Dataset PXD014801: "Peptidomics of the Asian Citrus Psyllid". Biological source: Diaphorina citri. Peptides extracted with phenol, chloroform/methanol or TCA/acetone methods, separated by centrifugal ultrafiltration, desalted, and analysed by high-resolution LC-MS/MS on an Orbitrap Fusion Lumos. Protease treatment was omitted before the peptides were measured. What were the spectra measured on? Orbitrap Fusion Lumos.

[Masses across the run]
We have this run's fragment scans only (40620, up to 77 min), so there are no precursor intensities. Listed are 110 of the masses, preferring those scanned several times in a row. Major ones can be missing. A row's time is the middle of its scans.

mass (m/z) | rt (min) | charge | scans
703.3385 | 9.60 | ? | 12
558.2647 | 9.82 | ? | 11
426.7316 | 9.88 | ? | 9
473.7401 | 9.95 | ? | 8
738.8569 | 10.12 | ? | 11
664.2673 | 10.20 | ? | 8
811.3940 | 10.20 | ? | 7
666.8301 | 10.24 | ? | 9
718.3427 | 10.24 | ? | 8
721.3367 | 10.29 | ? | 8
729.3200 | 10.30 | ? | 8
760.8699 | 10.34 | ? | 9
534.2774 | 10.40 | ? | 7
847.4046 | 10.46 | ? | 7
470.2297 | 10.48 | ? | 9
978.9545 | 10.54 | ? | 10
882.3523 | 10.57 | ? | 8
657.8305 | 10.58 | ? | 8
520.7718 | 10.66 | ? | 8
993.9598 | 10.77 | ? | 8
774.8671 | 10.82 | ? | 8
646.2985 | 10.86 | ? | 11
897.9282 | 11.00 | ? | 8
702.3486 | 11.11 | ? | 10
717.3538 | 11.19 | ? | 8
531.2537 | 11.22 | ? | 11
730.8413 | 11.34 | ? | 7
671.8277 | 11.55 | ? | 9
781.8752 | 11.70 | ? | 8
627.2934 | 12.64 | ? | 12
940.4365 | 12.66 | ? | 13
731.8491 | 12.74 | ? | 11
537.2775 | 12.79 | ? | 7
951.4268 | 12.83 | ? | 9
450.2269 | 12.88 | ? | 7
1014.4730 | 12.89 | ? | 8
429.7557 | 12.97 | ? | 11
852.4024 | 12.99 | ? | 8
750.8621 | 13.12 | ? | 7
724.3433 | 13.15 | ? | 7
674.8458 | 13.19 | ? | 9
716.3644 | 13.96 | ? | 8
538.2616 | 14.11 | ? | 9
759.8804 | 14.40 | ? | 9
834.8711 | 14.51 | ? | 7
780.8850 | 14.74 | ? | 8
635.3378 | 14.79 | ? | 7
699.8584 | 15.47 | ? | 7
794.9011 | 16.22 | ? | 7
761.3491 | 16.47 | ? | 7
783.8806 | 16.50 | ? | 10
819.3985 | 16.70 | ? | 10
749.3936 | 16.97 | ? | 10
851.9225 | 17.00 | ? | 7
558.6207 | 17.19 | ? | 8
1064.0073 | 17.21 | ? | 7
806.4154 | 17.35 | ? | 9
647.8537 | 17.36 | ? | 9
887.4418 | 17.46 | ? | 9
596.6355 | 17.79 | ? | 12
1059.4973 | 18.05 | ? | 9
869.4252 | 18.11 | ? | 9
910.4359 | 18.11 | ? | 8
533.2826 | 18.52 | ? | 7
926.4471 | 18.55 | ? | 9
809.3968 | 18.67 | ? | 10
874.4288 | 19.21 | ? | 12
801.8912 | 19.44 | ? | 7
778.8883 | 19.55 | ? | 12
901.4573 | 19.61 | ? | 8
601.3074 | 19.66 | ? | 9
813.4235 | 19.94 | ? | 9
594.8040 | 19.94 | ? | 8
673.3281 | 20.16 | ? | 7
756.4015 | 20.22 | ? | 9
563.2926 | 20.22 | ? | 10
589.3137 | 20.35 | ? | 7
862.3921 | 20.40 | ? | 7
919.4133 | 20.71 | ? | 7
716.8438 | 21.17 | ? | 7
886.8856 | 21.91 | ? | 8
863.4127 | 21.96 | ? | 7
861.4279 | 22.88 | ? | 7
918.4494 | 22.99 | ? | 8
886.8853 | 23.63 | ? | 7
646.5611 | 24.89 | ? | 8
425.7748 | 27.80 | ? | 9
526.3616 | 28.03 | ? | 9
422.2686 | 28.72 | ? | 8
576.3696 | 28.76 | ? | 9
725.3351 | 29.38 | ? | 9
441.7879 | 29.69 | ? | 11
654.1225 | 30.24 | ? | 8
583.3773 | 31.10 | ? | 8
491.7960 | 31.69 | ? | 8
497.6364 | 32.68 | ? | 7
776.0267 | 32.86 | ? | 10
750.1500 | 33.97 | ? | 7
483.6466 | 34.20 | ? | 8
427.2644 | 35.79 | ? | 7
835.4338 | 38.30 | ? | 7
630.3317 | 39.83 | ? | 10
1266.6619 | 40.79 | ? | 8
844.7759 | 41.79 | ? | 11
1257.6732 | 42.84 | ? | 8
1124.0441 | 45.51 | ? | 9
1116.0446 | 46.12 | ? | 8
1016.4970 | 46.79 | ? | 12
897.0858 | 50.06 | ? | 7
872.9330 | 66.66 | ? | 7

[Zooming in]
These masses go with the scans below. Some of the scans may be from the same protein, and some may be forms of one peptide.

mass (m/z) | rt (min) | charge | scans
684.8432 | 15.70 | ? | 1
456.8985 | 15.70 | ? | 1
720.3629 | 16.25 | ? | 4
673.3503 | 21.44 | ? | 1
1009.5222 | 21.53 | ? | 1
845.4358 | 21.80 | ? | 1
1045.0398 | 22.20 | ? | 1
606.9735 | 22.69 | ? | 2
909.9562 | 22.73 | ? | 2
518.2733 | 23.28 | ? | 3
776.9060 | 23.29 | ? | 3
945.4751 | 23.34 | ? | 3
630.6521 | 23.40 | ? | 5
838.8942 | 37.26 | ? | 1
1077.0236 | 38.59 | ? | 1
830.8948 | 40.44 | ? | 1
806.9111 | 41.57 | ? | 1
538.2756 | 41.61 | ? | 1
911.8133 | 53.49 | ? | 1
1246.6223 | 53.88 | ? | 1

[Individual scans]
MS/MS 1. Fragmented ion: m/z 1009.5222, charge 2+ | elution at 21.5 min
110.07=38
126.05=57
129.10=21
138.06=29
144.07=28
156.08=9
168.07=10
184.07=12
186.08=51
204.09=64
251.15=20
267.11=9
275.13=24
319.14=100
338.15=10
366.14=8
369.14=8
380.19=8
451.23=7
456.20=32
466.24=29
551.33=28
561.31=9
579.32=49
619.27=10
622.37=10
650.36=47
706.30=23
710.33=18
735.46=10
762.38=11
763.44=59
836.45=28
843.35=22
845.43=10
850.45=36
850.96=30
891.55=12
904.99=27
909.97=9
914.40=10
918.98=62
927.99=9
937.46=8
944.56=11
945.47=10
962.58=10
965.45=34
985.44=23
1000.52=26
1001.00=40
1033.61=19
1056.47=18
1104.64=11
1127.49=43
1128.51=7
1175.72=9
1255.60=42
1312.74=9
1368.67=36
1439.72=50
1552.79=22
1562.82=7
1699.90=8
Labelled peaks: 110.07 is imm H; 251.15 is internal HL; 267.11 is internal EH; 275.13 is internal HH; 319.14 is y2; 380.19 is internal EHL; 456.20 is y3; 466.24 is b4; 551.33 is a5; 561.31 is b5-18; 579.32 is b5; 619.27 is y4; 622.37 is a6; 650.36 is b6; 706.30 is y5; 763.44 is b7; 843.35 is y6; 845.43 is y15^2+; 850.45 is b16^2+; 891.55 is b8; 909.97 is y16^2+; 914.40 is y7; 918.98 is b17^2+; 944.56 is b9-18; 945.47 is y17^2+; 962.58 is b9; 985.44 is y8; 1000.52 is p-18^2+; 1001.00 is p-17^2+; 1033.61 is b10; 1056.47 is y9; 1104.64 is b11; 1127.49 is y10; 1255.60 is y11; 1312.74 is b13; 1368.67 is y12; 1439.72 is y13; 1552.79 is y14; 1562.82 is b15; 1699.90 is b16
Candidate sequences: {"KAEHLAIKAAAAHSYHHY": "near certain"}
Source protein: Cuticle protein 65-like (LOC103514026, A0A1S3DAU1)

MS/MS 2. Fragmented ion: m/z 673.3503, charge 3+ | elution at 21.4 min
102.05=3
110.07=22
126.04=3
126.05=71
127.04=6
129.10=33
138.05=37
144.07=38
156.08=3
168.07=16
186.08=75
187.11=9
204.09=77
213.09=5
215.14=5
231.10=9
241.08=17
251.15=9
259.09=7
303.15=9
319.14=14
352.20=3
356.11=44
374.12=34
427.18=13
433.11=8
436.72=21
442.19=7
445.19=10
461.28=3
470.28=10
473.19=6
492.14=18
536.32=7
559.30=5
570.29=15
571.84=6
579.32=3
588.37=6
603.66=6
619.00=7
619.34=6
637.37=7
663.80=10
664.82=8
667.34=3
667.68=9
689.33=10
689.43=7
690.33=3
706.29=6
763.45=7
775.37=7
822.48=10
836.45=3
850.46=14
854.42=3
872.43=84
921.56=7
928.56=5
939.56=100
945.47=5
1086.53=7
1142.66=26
Same neutral mass as scan 1, in a different charge state and at about the same time. Recurring here: that scan's b5, b7, b16^2+, y2, y5 and y17^2+.
Labelled peaks: 102.05 is imm E; 110.07 is imm H; 319.14 is y2; 579.32 is b5; 667.34 is p-18^3+; 667.68 is p-17^3+; 706.29 is y5; 763.45 is b7; 850.46 is b16^2+; 945.47 is y17^2+
Candidate sequences: {"KAEHLAIKAAAAHSYHHY": "very likely"}
Source protein: Cuticle protein 65-like (LOC103514026, A0A1S3DAU1)

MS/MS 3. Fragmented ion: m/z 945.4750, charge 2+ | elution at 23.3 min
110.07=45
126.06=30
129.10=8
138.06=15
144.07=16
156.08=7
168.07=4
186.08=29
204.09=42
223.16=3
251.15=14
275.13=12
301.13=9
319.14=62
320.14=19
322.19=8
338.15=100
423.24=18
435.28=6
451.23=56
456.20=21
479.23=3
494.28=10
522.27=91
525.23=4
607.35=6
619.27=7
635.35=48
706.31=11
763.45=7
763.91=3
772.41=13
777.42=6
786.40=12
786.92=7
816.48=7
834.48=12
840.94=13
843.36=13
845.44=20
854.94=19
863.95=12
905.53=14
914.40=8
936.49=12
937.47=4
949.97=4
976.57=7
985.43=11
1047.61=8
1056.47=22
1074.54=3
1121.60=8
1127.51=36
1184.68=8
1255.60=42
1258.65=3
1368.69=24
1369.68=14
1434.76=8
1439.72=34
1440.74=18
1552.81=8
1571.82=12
Relative to scan 2, this peptide measures about 128.09 Da lighter. Shared peaks include scan 2's y2 and y5. Moved by the same mass, divided by the ion's charge: scan 2's b5 to 451.23 (b4 here), b7 to 635.35 (b6 here), b16^2+ to 786.40 (b15^2+ here).
Labelled peaks: 110.07 is imm H; 223.16 is internal HL-28; 251.15 is internal HL; 275.13 is internal HH; 301.13 is y2-18; 319.14 is y2; 320.14 is b3-18; 322.19 is internal HLA; 338.15 is b3; 423.24 is a4; 435.28 is internal HLAI; 451.23 is b4; 456.20 is y3; 494.28 is a5; 522.27 is b5; 525.23 is internal HSYH; 619.27 is y4; 635.35 is b6; 706.31 is y5; 763.45 is b7; 777.42 is b15-18^2+; 786.40 is b15^2+; 816.48 is b8-18; 834.48 is b8; 843.36 is y6; 845.44 is y15^2+; 854.94 is b16^2+; 905.53 is b9; 914.40 is y7; 976.57 is b10; 985.43 is y8; 1047.61 is b11; 1056.47 is y9; 1127.51 is y10; 1184.68 is b12; 1255.60 is y11; 1368.69 is y12; 1434.76 is b14; 1439.72 is y13; 1552.81 is y14; 1571.82 is b15
Candidate sequences: {"AEHLAIKAAAAHSYHHY": "near certain"}
Source protein: Cuticle protein 65-like (LOC103514026, A0A1S3DAU1)

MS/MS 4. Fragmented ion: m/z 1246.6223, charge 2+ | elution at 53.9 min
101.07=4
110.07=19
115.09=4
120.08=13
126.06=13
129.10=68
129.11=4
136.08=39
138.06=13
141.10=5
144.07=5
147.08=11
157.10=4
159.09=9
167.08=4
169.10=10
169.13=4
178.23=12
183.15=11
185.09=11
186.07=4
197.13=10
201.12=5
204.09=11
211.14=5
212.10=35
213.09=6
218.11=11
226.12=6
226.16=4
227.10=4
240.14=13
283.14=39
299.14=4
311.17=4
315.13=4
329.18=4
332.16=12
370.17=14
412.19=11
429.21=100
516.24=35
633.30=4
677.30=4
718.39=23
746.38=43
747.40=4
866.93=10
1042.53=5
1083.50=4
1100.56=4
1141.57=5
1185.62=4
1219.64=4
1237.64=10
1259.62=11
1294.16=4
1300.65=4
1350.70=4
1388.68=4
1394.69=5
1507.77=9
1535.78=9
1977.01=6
Labelled peaks: 101.07 is imm Q; 129.11 is imm R; 136.08 is imm Y; 147.08 is y1; 157.10 is internal PS-28; 159.09 is imm W; 167.08 is internal PS-18; 183.15 is internal IP-28; 185.09 is internal PS; 201.12 is internal SI; 211.14 is internal IP; 212.10 is internal PN; 218.11 is y2; 283.14 is internal PNA; 311.17 is internal INT-18; 315.13 is y3-17; 329.18 is internal INT; 332.16 is y3; 370.17 is internal SPNA; 412.19 is y4-17; 429.21 is y4; 516.24 is y5; 633.30 is b5; 677.30 is internal PWTEY; 718.39 is a6; 746.38 is b6; 866.93 is b14-18^2+; 1259.62 is b10; 1977.01 is b16
Candidate sequences: {"ERYPSIPWTEYINTILSPNAQ": "very likely"}
Source protein: Neprilysin-2-like (LOC103516775, A0A1S3DE08)

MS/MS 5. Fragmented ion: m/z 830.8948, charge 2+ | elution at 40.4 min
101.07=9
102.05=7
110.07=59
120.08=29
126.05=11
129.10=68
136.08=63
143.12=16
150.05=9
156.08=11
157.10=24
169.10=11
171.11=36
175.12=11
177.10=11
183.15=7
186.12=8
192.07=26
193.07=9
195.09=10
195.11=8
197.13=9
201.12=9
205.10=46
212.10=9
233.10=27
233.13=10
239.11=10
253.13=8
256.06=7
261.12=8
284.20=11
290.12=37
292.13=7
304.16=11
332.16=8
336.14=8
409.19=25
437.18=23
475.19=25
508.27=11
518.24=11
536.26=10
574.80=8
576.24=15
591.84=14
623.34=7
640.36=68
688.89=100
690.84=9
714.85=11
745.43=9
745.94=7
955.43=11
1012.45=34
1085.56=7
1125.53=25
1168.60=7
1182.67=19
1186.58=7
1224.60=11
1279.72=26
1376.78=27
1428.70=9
Labelled peaks: 102.05 is imm E; 110.07 is imm H; 120.08 is imm F; 205.10 is a2; 233.10 is b2; 290.12 is b3; 304.16 is internal GFV; 336.14 is internal MGF; 409.19 is a4; 437.18 is b4; 475.19 is y4; 518.24 is b5-18; 536.26 is b5; 576.24 is y5; 690.84 is b13^2+; 714.85 is y13^2+; 955.43 is y8; 1012.45 is y9; 1085.56 is b10; 1125.53 is y10; 1186.58 is b11; 1224.60 is y11; 1428.70 is y13
Candidate sequences: {"TMGFVIGHEITHGFD": "near certain"}
Source protein: Neprilysin-2-like (LOC103516775, A0A1S3DE08)

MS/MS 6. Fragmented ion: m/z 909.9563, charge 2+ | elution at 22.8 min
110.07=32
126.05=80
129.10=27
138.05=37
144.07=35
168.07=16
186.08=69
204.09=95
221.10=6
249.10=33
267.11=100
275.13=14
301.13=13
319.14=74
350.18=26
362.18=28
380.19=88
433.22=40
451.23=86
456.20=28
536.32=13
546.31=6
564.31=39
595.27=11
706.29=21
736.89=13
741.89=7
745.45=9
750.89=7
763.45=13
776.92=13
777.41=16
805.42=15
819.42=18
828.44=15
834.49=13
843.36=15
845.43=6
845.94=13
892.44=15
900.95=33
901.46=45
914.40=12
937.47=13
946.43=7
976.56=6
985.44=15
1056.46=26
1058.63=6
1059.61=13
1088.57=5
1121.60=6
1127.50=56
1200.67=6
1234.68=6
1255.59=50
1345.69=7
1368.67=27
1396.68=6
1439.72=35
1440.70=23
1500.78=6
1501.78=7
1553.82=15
Relative to scan 3, the neutral mass is about 71.04 Da lighter. Recurring here: that scan's y7, y8, y9, y10, y11, y12, y13 and y15^2+. Moved by the same mass: that scan's b3 to 267.11 (b2 here), b4 to 380.19 (b3 here), b5 to 451.23 (b4 here), b6 to 564.31 (b5 here), b8 to 763.45 (b7 here).
Labelled peaks: 110.07 is imm H; 249.10 is b2-18; 267.11 is b2; 275.13 is internal HH; 301.13 is y2-18; 319.14 is y2; 362.18 is b3-18; 380.19 is b3; 433.22 is b4-18; 451.23 is b4; 456.20 is y3; 536.32 is a5; 546.31 is b5-18; 564.31 is b5; 706.29 is y5; 741.89 is b14-18^2+; 750.89 is b14^2+; 763.45 is b7; 776.92 is y14^2+; 819.42 is b15^2+; 834.49 is b8; 843.36 is y6; 845.43 is y15^2+; 845.94 is y15^2+ isotope; 900.95 is p-18^2+; 901.46 is p-17^2+; 914.40 is y7; 976.56 is b10; 985.44 is y8; 1056.46 is y9; 1127.50 is y10; 1200.67 is b12; 1255.59 is y11; 1345.69 is b13-18; 1368.67 is y12; 1439.72 is y13; 1500.78 is b14; 1501.78 is b14 isotope
Candidate sequences: {"EHLAIKAAAAHSYHHY": "near certain"}
Source protein: Cuticle protein 65-like (LOC103514026, A0A1S3DAU1)

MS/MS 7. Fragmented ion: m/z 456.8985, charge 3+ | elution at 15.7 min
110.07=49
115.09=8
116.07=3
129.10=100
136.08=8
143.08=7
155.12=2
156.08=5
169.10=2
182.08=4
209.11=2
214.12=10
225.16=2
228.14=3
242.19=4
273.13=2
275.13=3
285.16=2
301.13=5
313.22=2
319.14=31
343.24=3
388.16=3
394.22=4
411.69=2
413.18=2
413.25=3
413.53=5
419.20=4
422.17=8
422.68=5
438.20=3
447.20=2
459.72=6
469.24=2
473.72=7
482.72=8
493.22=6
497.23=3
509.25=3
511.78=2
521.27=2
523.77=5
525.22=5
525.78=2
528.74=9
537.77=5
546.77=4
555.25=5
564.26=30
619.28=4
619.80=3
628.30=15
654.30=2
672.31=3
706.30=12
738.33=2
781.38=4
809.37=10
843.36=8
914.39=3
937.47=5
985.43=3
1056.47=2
Compared with scan 6, the neutral mass is about 450.22 Da lighter. Shared peaks include that scan's y2, y5, y6, y7, y8 and y9. Moved by the same mass, divided by the ion's charge: scan 6's b7 to 313.22 (b3 here), b14^2+ to 525.78 (b10^2+ here).
Labelled peaks: 110.07 is imm H; 115.09 is internal AA-28; 136.08 is imm Y; 143.08 is internal AA; 182.08 is y1; 209.11 is internal AH; 214.12 is internal AAA; 225.16 is b2-17; 242.19 is b2; 275.13 is internal HH; 285.16 is internal AAAA; 301.13 is y2-18; 313.22 is b3; 319.14 is y2; 388.16 is internal HSY; 413.18 is y6-18^2+; 419.20 is y11^3+; 493.22 is y8^2+; 525.22 is internal HSYH; 525.78 is b10^2+; 528.74 is y9^2+; 555.25 is y10-18^2+; 564.26 is y10^2+; 628.30 is y11^2+; 706.30 is y5; 843.36 is y6; 914.39 is y7; 985.43 is y8; 1056.47 is y9
Candidate sequences: {"IKAAAAHSYHHY": "near certain"}
Source protein: Cuticle protein 65-like (LOC103514026, A0A1S3DAU1)

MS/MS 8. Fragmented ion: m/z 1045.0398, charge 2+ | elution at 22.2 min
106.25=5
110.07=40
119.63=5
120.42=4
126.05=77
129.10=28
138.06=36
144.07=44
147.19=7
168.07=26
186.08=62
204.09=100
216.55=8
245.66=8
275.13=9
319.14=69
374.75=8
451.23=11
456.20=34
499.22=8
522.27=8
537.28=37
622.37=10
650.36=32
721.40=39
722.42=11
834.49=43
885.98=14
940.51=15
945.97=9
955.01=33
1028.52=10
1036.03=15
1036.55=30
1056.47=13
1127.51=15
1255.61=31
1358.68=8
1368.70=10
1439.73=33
Relative to scan 1, the neutral mass is about 71.04 Da heavier. The peaks in common include scan 1's y2, y3, y9, y10, y11, y12 and y13. Moved by the same mass: scan 1's b4 to 537.28 (b5 here), b5 to 650.36 (b6 here), b6 to 721.40 (b7 here), b7 to 834.49 (b8 here).
Labelled peaks: 110.07 is imm H; 275.13 is internal HH; 319.14 is y2; 451.23 is internal AEHL; 456.20 is y3; 537.28 is b5; 622.37 is a6; 650.36 is b6; 721.40 is b7; 834.49 is b8; 885.98 is b17^2+; 1036.03 is p-18^2+; 1036.55 is p-17^2+; 1056.47 is y9; 1127.51 is y10; 1255.61 is y11; 1368.70 is y12; 1439.73 is y13
Candidate sequences: {"AKAEHLAIKAAAAHSYHHY": "very likely"}
Source protein: Cuticle protein 65-like (LOC103514026, A0A1S3DAU1)

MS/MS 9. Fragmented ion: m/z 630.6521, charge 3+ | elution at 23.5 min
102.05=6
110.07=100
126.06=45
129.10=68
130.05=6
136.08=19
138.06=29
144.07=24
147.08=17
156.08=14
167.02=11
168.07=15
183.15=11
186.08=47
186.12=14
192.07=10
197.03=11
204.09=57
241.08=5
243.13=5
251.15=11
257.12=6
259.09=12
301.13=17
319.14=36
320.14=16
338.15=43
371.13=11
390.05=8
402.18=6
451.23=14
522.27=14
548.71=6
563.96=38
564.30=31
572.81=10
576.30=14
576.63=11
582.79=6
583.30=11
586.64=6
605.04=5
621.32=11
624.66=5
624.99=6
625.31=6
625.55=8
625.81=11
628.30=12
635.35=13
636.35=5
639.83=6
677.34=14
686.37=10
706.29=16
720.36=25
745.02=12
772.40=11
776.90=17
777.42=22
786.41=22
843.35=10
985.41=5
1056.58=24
Same neutral mass as scan 3, at another charge and at about the same time. Recurring here: that scan's b3, b4, b5, b6, b15^2+, y2, y6 and y8.
Labelled peaks: 102.05 is imm E; 110.07 is imm H; 136.08 is imm Y; 301.13 is y2-18; 319.14 is y2; 320.14 is b3-18; 338.15 is b3; 451.23 is b4; 522.27 is b5; 563.96 is y15^3+; 624.66 is p-18^3+; 624.99 is p-17^3+; 628.30 is y11^2+; 635.35 is b6; 636.35 is b13^2+; 706.29 is y5; 720.36 is y13^2+; 776.90 is y14^2+; 777.42 is b15-18^2+; 786.41 is b15^2+; 843.35 is y6; 985.41 is y8
Candidate sequences: {"AEHLAIKAAAAHSYHHY": "near certain"}
Source protein: Cuticle protein 65-like (LOC103514026, A0A1S3DAU1)

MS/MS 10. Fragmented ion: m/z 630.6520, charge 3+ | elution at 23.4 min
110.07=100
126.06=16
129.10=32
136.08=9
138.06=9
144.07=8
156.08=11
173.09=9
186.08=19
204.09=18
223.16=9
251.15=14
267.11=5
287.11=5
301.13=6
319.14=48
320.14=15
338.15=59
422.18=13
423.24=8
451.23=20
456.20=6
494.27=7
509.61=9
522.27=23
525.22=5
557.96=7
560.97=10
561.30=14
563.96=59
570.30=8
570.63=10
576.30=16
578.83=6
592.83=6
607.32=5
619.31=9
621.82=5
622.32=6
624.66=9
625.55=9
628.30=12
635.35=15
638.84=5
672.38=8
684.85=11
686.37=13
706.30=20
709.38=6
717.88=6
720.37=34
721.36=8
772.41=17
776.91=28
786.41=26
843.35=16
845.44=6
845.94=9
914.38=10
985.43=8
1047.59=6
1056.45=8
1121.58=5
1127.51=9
Same precursor as scan 9 and at about the same time. Shared peaks include scan 9's y2, y5, y6, y8, y11^2+, y13^2+, y14^2+ and y15^3+.
Labelled peaks: 110.07 is imm H; 136.08 is imm Y; 173.09 is a2; 223.16 is internal HL-28; 251.15 is internal HL; 267.11 is internal EH; 301.13 is y2-18; 319.14 is y2; 320.14 is b3-18; 338.15 is b3; 422.18 is y6^2+; 423.24 is a4; 451.23 is b4; 456.20 is y3; 494.27 is a5; 522.27 is b5; 525.22 is internal HSYH; 563.96 is y15^3+; 592.83 is b12^2+; 624.66 is p-18^3+; 628.30 is y11^2+; 635.35 is b6; 684.85 is y12^2+; 706.30 is y5; 717.88 is b14^2+; 720.37 is y13^2+; 776.91 is y14^2+; 786.41 is b15^2+; 843.35 is y6; 845.44 is y15^2+; 845.94 is b16-18^2+; 985.43 is y8; 1047.59 is b11; 1127.51 is y10
Candidate sequences: {"AEHLAIKAAAAHSYHHY": "near certain"}
Source protein: Cuticle protein 65-like (LOC103514026, A0A1S3DAU1)

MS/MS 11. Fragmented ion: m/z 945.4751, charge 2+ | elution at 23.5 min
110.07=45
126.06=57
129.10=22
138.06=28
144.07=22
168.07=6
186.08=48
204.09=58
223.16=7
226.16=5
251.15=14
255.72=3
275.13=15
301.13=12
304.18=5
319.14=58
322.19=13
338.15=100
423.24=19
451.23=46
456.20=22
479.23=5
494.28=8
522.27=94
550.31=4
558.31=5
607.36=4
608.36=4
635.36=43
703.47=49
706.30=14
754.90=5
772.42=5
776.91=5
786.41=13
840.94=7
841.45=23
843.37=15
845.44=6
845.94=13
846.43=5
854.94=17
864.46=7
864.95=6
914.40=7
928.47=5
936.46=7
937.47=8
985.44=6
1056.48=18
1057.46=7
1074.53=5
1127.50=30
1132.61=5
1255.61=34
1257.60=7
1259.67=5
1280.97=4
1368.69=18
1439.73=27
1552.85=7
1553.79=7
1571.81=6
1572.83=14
The same precursor as scan 3 and at about the same time. Recurring here: that scan's y7, y8, y9, y10, y11, y12, y13 and y15^2+.
Labelled peaks: 110.07 is imm H; 223.16 is internal HL-28; 251.15 is internal HL; 275.13 is internal HH; 301.13 is y2-18; 319.14 is y2; 322.19 is internal HLA; 338.15 is b3; 451.23 is b4; 456.20 is y3; 494.28 is a5; 522.27 is b5; 607.36 is a6; 635.36 is b6; 706.30 is y5; 776.91 is y14^2+; 786.41 is b15^2+; 843.37 is y6; 845.44 is y15^2+; 845.94 is b16-18^2+; 846.43 is b16-17^2+; 854.94 is b16^2+; 914.40 is y7; 936.46 is p-18^2+; 985.44 is y8; 1056.48 is y9; 1127.50 is y10; 1255.61 is y11; 1368.69 is y12; 1439.73 is y13; 1553.79 is b15-18; 1571.81 is b15
Candidate sequences: {"AEHLAIKAAAAHSYHHY": "near certain"}
Source protein: Cuticle protein 65-like (LOC103514026, A0A1S3DAU1)

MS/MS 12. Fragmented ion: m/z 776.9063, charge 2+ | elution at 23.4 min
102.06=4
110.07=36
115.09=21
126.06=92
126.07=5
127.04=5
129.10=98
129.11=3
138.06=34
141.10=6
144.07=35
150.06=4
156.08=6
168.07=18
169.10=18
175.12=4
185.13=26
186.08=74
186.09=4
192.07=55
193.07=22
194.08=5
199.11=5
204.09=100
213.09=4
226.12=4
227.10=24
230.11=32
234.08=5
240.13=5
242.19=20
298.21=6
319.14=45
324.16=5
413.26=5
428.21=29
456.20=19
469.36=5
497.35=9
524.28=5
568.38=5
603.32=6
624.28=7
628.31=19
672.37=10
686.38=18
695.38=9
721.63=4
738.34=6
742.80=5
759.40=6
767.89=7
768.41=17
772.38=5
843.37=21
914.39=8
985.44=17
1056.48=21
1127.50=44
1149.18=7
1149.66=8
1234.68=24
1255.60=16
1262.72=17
Against scan 7, this peptide measures about 184.12 Da heavier. Shared peaks include that scan's y2, y6, y7, y8, y9 and y11^2+. Shifted by that mass: that scan's b3 to 497.35 (b5 here).
Labelled peaks: 110.07 is imm H; 185.13 is b2; 298.21 is b3; 319.14 is y2; 456.20 is y3; 469.36 is a5; 497.35 is b5; 568.38 is b6; 628.31 is y11^2+; 686.38 is b13^2+; 767.89 is p-18^2+; 768.41 is p-17^2+; 843.37 is y6; 914.39 is y7; 985.44 is y8; 1056.48 is y9; 1127.50 is y10; 1234.68 is b12; 1255.60 is y11
Candidate sequences: {"LAIKAAAAHSYHHY": "near certain"}
Source protein: Cuticle protein 65-like (LOC103514026, A0A1S3DAU1)

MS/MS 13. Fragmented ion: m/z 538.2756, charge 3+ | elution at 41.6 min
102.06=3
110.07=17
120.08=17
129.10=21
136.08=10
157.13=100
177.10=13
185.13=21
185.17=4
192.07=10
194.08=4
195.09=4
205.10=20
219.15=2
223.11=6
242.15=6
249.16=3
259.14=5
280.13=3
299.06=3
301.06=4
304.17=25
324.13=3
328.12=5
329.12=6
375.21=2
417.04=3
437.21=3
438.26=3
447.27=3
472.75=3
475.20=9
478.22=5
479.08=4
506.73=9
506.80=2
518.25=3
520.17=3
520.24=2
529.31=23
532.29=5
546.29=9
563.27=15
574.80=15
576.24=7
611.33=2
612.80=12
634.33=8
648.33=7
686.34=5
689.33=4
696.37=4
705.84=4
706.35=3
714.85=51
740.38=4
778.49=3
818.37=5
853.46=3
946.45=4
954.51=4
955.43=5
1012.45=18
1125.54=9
Labelled peaks: 102.06 is imm E; 110.07 is imm H; 120.08 is imm F; 157.13 is a2; 177.10 is internal GF-28; 185.13 is b2; 195.09 is internal GH; 205.10 is internal GF; 242.15 is b3; 304.17 is internal GFV; 324.13 is internal GHE; 437.21 is internal IGHE; 475.20 is y4; 478.22 is y8^2+; 506.73 is y9^2+; 563.27 is y10^2+; 576.24 is y5; 612.80 is y11^2+; 686.34 is y12^2+; 689.33 is y6; 705.84 is y13-18^2+; 714.85 is y13^2+; 818.37 is y7; 955.43 is y8; 1012.45 is y9; 1125.54 is y10
Candidate sequences: {"AIGFVIGHEITHGFD": "near certain"}
Source protein: a variant or close relative of Neprilysin-2-like (LOC103516775, A0A1S3DE08)

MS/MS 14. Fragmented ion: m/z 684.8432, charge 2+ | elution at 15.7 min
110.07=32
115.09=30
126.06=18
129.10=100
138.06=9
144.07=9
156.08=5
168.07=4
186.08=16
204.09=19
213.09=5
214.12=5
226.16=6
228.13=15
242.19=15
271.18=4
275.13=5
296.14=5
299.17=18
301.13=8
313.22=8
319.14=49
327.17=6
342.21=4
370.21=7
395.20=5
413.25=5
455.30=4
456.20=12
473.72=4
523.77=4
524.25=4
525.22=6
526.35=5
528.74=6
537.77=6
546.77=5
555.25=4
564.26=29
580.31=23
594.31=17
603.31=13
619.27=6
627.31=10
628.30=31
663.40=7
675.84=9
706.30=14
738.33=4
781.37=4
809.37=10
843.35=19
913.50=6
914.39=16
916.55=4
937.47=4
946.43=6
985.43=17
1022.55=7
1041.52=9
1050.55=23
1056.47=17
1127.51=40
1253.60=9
Same neutral mass as scan 7, in a different charge state and at about the same time. Shared peaks include scan 7's y5, y6, y7, y8, y9, y9^2+, y10^2+ and y11^2+.
Labelled peaks: 110.07 is imm H; 214.12 is internal AAA; 242.19 is b2; 271.18 is internal KAA; 275.13 is internal HH; 296.14 is internal AHS; 301.13 is y2-18; 313.22 is b3; 319.14 is y2; 342.21 is internal KAAA; 455.30 is b5; 456.20 is y3; 525.22 is internal HSYH; 528.74 is y9^2+; 555.25 is y10-18^2+; 564.26 is y10^2+; 594.31 is b11^2+; 619.27 is y4; 628.30 is y11^2+; 663.40 is b7; 675.84 is p-18^2+; 706.30 is y5; 843.35 is y6; 913.50 is b9; 914.39 is y7; 985.43 is y8; 1022.55 is a10; 1050.55 is b10; 1056.47 is y9; 1127.51 is y10
Candidate sequences: {"IKAAAAHSYHHY": "near certain"}
Source protein: Cuticle protein 65-like (LOC103514026, A0A1S3DAU1)

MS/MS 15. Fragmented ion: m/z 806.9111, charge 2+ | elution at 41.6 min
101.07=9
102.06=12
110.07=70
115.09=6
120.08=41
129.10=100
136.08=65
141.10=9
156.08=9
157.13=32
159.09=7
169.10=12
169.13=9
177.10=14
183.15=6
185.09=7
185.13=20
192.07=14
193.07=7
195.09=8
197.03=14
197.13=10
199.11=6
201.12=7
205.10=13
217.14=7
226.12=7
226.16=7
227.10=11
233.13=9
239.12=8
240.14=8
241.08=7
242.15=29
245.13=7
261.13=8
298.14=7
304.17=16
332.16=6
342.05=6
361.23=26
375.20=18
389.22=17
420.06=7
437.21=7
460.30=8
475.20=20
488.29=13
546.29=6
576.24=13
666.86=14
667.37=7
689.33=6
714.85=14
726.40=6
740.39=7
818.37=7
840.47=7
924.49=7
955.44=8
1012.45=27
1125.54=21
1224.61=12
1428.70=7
Same neutral mass as scan 13, in a different charge state and at about the same time. The peaks in common include that scan's y4, y5, y6, y7, y8, y9, y10 and y13^2+.
Labelled peaks: 102.06 is imm E; 110.07 is imm H; 120.08 is imm F; 157.13 is a2; 177.10 is internal GF-28; 185.13 is b2; 195.09 is internal GH; 205.10 is internal GF; 239.12 is internal TH; 242.15 is b3; 304.17 is internal GFV; 361.23 is a4; 389.22 is b4; 437.21 is internal IGHE; 460.30 is a5; 475.20 is y4; 488.29 is b5; 576.24 is y5; 666.86 is b13^2+; 689.33 is y6; 714.85 is y13^2+; 740.39 is b14^2+; 818.37 is y7; 924.49 is b9; 955.44 is y8; 1012.45 is y9; 1125.54 is y10; 1224.61 is y11; 1428.70 is y13
Candidate sequences: {"AIGFVIGHEITHGFD": "near certain"}
Source protein: a variant or close relative of Neprilysin-2-like (LOC103516775, A0A1S3DE08)

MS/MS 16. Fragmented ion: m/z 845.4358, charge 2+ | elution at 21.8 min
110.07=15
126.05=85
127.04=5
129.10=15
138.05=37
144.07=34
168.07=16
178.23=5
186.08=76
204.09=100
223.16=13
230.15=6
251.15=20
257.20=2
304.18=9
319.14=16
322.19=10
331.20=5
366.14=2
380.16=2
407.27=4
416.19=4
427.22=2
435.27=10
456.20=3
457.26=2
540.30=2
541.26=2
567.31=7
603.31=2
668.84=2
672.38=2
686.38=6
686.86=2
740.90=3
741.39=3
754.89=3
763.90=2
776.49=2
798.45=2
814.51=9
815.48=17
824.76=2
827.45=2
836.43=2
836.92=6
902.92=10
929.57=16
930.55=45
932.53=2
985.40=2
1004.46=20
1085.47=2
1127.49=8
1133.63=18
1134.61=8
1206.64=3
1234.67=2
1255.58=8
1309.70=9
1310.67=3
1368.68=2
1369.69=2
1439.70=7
Against scan 6, this peptide measures about 129.04 Da lighter. Recurring here: scan 6's y2, y3, y10, y11, y12 and y13. Shifted by that mass, divided by the ion's charge: that scan's b3 to 251.15 (b2 here), b4 to 322.19 (b3 here), b5 to 435.27 (b4 here), b14^2+ to 686.38 (b13^2+ here), b15^2+ to 754.89 (b14^2+ here).
Labelled peaks: 110.07 is imm H; 223.16 is a2; 251.15 is b2; 304.18 is b3-18; 319.14 is y2; 322.19 is b3; 435.27 is b4; 456.20 is y3; 686.38 is b13^2+; 754.89 is b14^2+; 776.49 is b8; 836.43 is p-18^2+; 836.92 is p-17^2+; 1127.49 is y10; 1234.67 is b12; 1255.58 is y11; 1368.68 is y12; 1369.69 is y12 isotope; 1439.70 is y13
Candidate sequences: {"HLAIKAAAAHSYHHY": "near certain"}
Source protein: Cuticle protein 65-like (LOC103514026, A0A1S3DAU1)

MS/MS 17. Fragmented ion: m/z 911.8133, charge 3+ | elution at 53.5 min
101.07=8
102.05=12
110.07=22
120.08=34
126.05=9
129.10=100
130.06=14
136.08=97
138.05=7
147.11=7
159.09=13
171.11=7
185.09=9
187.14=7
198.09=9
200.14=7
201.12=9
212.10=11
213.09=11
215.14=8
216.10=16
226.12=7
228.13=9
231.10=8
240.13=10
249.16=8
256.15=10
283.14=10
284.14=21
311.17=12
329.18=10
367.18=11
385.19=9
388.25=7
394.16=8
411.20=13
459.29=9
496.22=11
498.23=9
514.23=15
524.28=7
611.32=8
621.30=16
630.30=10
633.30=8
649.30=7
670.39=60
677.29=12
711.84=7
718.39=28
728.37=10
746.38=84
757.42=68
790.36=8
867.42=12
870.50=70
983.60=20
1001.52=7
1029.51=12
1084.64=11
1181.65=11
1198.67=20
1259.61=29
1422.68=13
Against scan 4, this peptide measures about 241.19 Da heavier. Recurring here: that scan's b5, b6 and b10. Moved by the same mass: scan 4's y2 to 459.29 (y4 here), y4 to 670.39 (y6 here), y5 to 757.42 (y7 here).
Labelled peaks: 101.07 is imm Q; 102.05 is a1; 129.10 is y1-18; 136.08 is imm Y; 147.11 is y1; 159.09 is imm W; 185.09 is internal PS; 187.14 is internal TI-28; 198.09 is internal NT-18; 200.14 is internal IN-28; 201.12 is internal SI; 212.10 is internal PN; 213.09 is internal TE-18; 215.14 is internal TI; 216.10 is internal NT; 228.13 is internal IN; 231.10 is internal TE; 256.15 is internal PW-28; 283.14 is internal PNA; 284.14 is internal PW; 311.17 is internal INT-18; 329.18 is internal INT; 367.18 is internal PWT-18; 385.19 is internal PWT; 388.25 is y3; 411.20 is internal PNAQ; 459.29 is y4; 514.23 is internal PWTE; 524.28 is internal PNAQL; 621.30 is b10-18^2+; 630.30 is b10^2+; 633.30 is b5; 670.39 is y6; 677.29 is internal PWTEY; 711.84 is b11^2+; 718.39 is a6; 728.37 is b6-18; 746.38 is b6; 757.42 is y7; 867.42 is b14-17^2+; 870.50 is y8; 983.60 is y9; 1001.52 is a8; 1029.51 is b8; 1084.64 is y10; 1181.65 is y11-17; 1198.67 is y11; 1259.61 is b10; 1422.68 is b11
Candidate sequences: {"ERYPSIPWTEYINTILSPNAQLK": "near certain"}
Source protein: Neprilysin-2-like (LOC103516775, A0A1S3DE08)

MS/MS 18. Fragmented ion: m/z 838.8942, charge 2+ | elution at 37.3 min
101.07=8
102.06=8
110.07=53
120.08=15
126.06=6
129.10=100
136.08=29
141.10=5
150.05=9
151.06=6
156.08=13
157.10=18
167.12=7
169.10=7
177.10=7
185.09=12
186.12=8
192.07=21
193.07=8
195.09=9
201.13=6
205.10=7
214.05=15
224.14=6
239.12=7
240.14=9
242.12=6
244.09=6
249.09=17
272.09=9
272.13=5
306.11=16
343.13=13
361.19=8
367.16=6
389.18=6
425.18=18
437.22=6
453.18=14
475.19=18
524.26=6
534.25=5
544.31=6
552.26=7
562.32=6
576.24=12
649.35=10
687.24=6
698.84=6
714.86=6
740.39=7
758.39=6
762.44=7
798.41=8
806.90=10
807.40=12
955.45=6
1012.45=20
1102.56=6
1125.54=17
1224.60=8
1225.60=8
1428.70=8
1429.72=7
Compared with scan 5, this peptide measures about 16.00 Da heavier. Recurring here: scan 5's y4, y5, y9, y10, y11, y13 and y13^2+. Shifted by that mass, divided by the ion's charge: scan 5's b2 to 249.09, b3 to 306.11, b4 to 453.18, b5 to 552.26, b13^2+ to 698.84.
Labelled peaks: 102.06 is imm E; 110.07 is imm H; 120.08 is imm F; 185.09 is b2-64; 242.12 is b3-64; 249.09 is b2; 306.11 is b3; 389.18 is b4-64; 425.18 is a4; 453.18 is b4; 475.19 is y4; 524.26 is a5; 534.25 is b5-18; 552.26 is b5; 576.24 is y5; 698.84 is b13^2+; 714.86 is y13^2+; 806.90 is p-64^2+; 807.40 is p-64^2+ isotope; 1012.45 is y9; 1125.54 is y10; 1224.60 is y11; 1225.60 is y11 isotope; 1428.70 is y13
Candidate sequences: {"TM[+15.9949]GFVIGHEITHGFD": "near certain"}
Source protein: Neprilysin-2-like (LOC103516775, A0A1S3DE08)

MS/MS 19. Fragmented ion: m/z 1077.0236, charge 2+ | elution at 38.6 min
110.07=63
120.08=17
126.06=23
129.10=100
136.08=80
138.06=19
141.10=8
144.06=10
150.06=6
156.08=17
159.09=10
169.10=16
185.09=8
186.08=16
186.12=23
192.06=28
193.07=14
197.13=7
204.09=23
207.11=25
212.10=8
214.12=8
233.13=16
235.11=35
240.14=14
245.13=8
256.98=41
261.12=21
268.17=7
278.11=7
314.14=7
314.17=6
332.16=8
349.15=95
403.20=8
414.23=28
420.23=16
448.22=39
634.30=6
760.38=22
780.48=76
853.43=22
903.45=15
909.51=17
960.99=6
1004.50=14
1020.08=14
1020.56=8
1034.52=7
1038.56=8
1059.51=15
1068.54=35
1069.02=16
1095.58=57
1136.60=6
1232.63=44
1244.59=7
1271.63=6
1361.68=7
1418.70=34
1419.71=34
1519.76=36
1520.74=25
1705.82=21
Labelled peaks: 110.07 is imm H; 136.08 is imm Y; 159.09 is imm W; 186.12 is internal NV-28; 207.11 is a2; 214.12 is internal NV; 235.11 is b2; 268.17 is internal LPG; 278.11 is internal YN; 349.15 is b3; 414.23 is y4; 420.23 is a4; 448.22 is b4; 634.30 is b5; 760.38 is y14^2+; 780.48 is y7; 853.43 is y15^2+; 909.51 is y8; 1020.56 is y9-18; 1038.56 is y9; 1095.58 is y10; 1232.63 is y11; 1361.68 is y12; 1418.70 is y13; 1419.71 is y13 isotope; 1519.76 is y14; 1705.82 is y15
Candidate sequences: {"AYNVWTGEHGEEPRLPGLQ": "near certain"}
Source protein: Neprilysin-2-like (LOC103516775, A0A1S3DE08)

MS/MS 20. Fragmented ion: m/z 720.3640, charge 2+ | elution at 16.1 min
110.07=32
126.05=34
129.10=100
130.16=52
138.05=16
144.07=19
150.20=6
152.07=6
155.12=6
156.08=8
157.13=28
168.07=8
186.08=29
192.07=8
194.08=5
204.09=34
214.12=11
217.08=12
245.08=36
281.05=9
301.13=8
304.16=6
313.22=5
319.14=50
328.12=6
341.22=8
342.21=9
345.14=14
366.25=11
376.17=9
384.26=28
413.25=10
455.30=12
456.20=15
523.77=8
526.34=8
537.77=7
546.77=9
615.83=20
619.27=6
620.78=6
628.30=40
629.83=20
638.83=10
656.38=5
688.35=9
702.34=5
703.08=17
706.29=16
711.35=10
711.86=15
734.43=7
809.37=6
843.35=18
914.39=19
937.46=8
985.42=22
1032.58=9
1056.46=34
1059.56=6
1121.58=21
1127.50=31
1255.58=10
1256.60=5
Relative to scan 7, the neutral mass is about 71.04 Da heavier. Recurring here: that scan's y2, y5, y6, y7, y8, y9 and y11^2+. Moved by the same mass: scan 7's b2 to 313.22 (b3 here), b3 to 384.26 (b4 here).
Labelled peaks: 110.07 is imm H; 157.13 is a2; 214.12 is internal AAA; 301.13 is y2-18; 313.22 is b3; 319.14 is y2; 342.21 is internal KAAA; 366.25 is b4-18; 384.26 is b4; 455.30 is b5; 456.20 is y3; 526.34 is b6; 628.30 is y11^2+; 629.83 is b12^2+; 706.29 is y5; 711.35 is p-18^2+; 711.86 is p-17^2+; 734.43 is b8; 843.35 is y6; 914.39 is y7; 985.42 is y8; 1056.46 is y9; 1121.58 is b11; 1127.50 is y10; 1255.58 is y11
Candidate sequences: {"AIKAAAAHSYHHY": "near certain"}
Source protein: Cuticle protein 65-like (LOC103514026, A0A1S3DAU1)

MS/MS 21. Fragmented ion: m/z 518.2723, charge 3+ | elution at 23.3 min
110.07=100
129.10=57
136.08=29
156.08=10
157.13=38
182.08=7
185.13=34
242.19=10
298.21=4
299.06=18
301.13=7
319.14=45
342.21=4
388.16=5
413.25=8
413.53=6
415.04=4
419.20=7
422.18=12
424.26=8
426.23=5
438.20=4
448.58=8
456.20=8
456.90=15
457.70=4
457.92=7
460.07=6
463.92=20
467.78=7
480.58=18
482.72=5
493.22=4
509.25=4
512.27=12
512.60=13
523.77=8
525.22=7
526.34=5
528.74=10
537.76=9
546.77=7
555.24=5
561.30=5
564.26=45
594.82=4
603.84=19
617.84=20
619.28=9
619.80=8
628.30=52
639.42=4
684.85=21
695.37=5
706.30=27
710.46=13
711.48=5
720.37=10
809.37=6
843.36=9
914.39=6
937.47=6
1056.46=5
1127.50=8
Same neutral mass as scan 12, at another charge and at about the same time. Recurring here: scan 12's b2, b3, y2, y3, y6, y7, y10 and y11^2+.
Labelled peaks: 110.07 is imm H; 136.08 is imm Y; 157.13 is a2; 182.08 is y1; 185.13 is b2; 242.19 is internal IK; 298.21 is b3; 301.13 is y2-18; 319.14 is y2; 342.21 is internal KAAA; 388.16 is internal HSY; 419.20 is y11^3+; 422.18 is y6^2+; 424.26 is b9^2+; 456.20 is y3; 456.90 is y12^3+; 457.70 is y7^2+; 467.78 is b10^2+; 480.58 is y13^3+; 493.22 is y8^2+; 512.27 is p-18^3+; 512.60 is p-17^3+; 525.22 is internal HSYH; 528.74 is y9^2+; 564.26 is y10^2+; 617.84 is b12^2+; 619.80 is y11-17^2+; 628.30 is y11^2+; 639.42 is b7; 684.85 is y12^2+; 706.30 is y5; 710.46 is b8; 720.37 is y13^2+; 843.36 is y6; 914.39 is y7; 1056.46 is y9; 1127.50 is y10
Candidate sequences: {"LAIKAAAAHSYHHY": "near certain"}
Source protein: Cuticle protein 65-like (LOC103514026, A0A1S3DAU1)

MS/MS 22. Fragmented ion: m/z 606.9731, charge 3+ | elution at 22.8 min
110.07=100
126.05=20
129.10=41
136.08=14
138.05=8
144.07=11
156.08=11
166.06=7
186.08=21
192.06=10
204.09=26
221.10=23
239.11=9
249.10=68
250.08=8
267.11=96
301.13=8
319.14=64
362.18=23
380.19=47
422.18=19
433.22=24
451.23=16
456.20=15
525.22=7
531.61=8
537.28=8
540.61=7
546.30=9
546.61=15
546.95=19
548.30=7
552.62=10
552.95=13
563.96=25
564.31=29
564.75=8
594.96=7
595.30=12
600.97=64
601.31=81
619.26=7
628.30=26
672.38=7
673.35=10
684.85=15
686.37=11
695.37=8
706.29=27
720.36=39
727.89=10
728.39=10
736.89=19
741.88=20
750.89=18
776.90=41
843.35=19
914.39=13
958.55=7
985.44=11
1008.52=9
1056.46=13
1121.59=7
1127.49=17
The same neutral mass as scan 6, in a different charge state and at about the same time. Shared peaks include that scan's y3, y5, y6, y7, y8, y9, y10 and y14^2+.
Labelled peaks: 110.07 is imm H; 136.08 is imm Y; 239.11 is a2; 249.10 is b2-18; 267.11 is b2; 301.13 is y2-18; 319.14 is y2; 362.18 is b3-18; 380.19 is b3; 422.18 is y6^2+; 433.22 is b4-18; 451.23 is b4; 456.20 is y3; 525.22 is internal HSYH; 546.30 is b5-18; 548.30 is b11-18^2+; 563.96 is y15^3+; 600.97 is p-18^3+; 601.31 is p-18^3+ isotope; 619.26 is y4; 628.30 is y11^2+; 673.35 is b13-18^2+; 684.85 is y12^2+; 706.29 is y5; 720.36 is y13^2+; 741.88 is b14-18^2+; 750.89 is b14^2+; 776.90 is y14^2+; 843.35 is y6; 914.39 is y7; 958.55 is b10-18; 985.44 is y8; 1056.46 is y9; 1127.49 is y10
Candidate sequences: {"EHLAIKAAAAHSYHHY": "near certain"}
Source protein: Cuticle protein 65-like (LOC103514026, A0A1S3DAU1)

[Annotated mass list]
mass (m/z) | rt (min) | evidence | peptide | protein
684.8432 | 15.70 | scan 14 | IKAAAAHSYHHY | Cuticle protein 65-like (A0A1S3DAU1)
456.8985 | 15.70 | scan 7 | IKAAAAHSYHHY | Cuticle protein 65-like (A0A1S3DAU1)
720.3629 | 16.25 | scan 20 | AIKAAAAHSYHHY | Cuticle protein 65-like (A0A1S3DAU1)
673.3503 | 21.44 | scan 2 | KAEHLAIKAAAAHSYHHY | Cuticle protein 65-like (A0A1S3DAU1)
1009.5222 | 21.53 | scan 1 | KAEHLAIKAAAAHSYHHY | Cuticle protein 65-like (A0A1S3DAU1)
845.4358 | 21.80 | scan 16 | HLAIKAAAAHSYHHY | Cuticle protein 65-like (A0A1S3DAU1)
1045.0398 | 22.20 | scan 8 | AKAEHLAIKAAAAHSYHHY | Cuticle protein 65-like (A0A1S3DAU1)
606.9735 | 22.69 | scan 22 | EHLAIKAAAAHSYHHY | Cuticle protein 65-like (A0A1S3DAU1)
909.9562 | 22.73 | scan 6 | EHLAIKAAAAHSYHHY | Cuticle protein 65-like (A0A1S3DAU1)
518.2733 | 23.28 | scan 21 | LAIKAAAAHSYHHY | Cuticle protein 65-like (A0A1S3DAU1)
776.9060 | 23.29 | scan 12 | LAIKAAAAHSYHHY | Cuticle protein 65-like (A0A1S3DAU1)
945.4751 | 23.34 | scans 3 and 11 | AEHLAIKAAAAHSYHHY | Cuticle protein 65-like (A0A1S3DAU1)
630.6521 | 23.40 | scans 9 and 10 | AEHLAIKAAAAHSYHHY | Cuticle protein 65-like (A0A1S3DAU1)
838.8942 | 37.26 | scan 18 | TM[+15.9949]GFVIGHEITHGFD | Neprilysin-2-like (A0A1S3DE08)
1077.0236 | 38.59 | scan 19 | AYNVWTGEHGEEPRLPGLQ | Neprilysin-2-like (A0A1S3DE08)
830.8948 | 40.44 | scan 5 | TMGFVIGHEITHGFD | Neprilysin-2-like (A0A1S3DE08)
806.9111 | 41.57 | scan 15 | AIGFVIGHEITHGFD | a variant or close relative of Neprilysin-2-like (A0A1S3DE08)
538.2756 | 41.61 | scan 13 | AIGFVIGHEITHGFD | a variant or close relative of Neprilysin-2-like (A0A1S3DE08)
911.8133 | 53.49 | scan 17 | ERYPSIPWTEYINTILSPNAQLK | Neprilysin-2-like (A0A1S3DE08)
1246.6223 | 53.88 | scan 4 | ERYPSIPWTEYINTILSPNAQ | Neprilysin-2-like (A0A1S3DE08)

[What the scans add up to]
- Scans 1, 2, 3, 6, 7, 8, 9, 10, 11, 12, 14, 16, 20, 21 and 22: 8 peptides of Cuticle protein 65-like (LOC103514026, A0A1S3DAU1). These scans cover residues 190-208 of its 208 residues.
- Scans 4, 5, 13, 15, 17, 18 and 19: 5 peptides of Neprilysin-2-like (LOC103516775, A0A1S3DE08) or of its close relatives.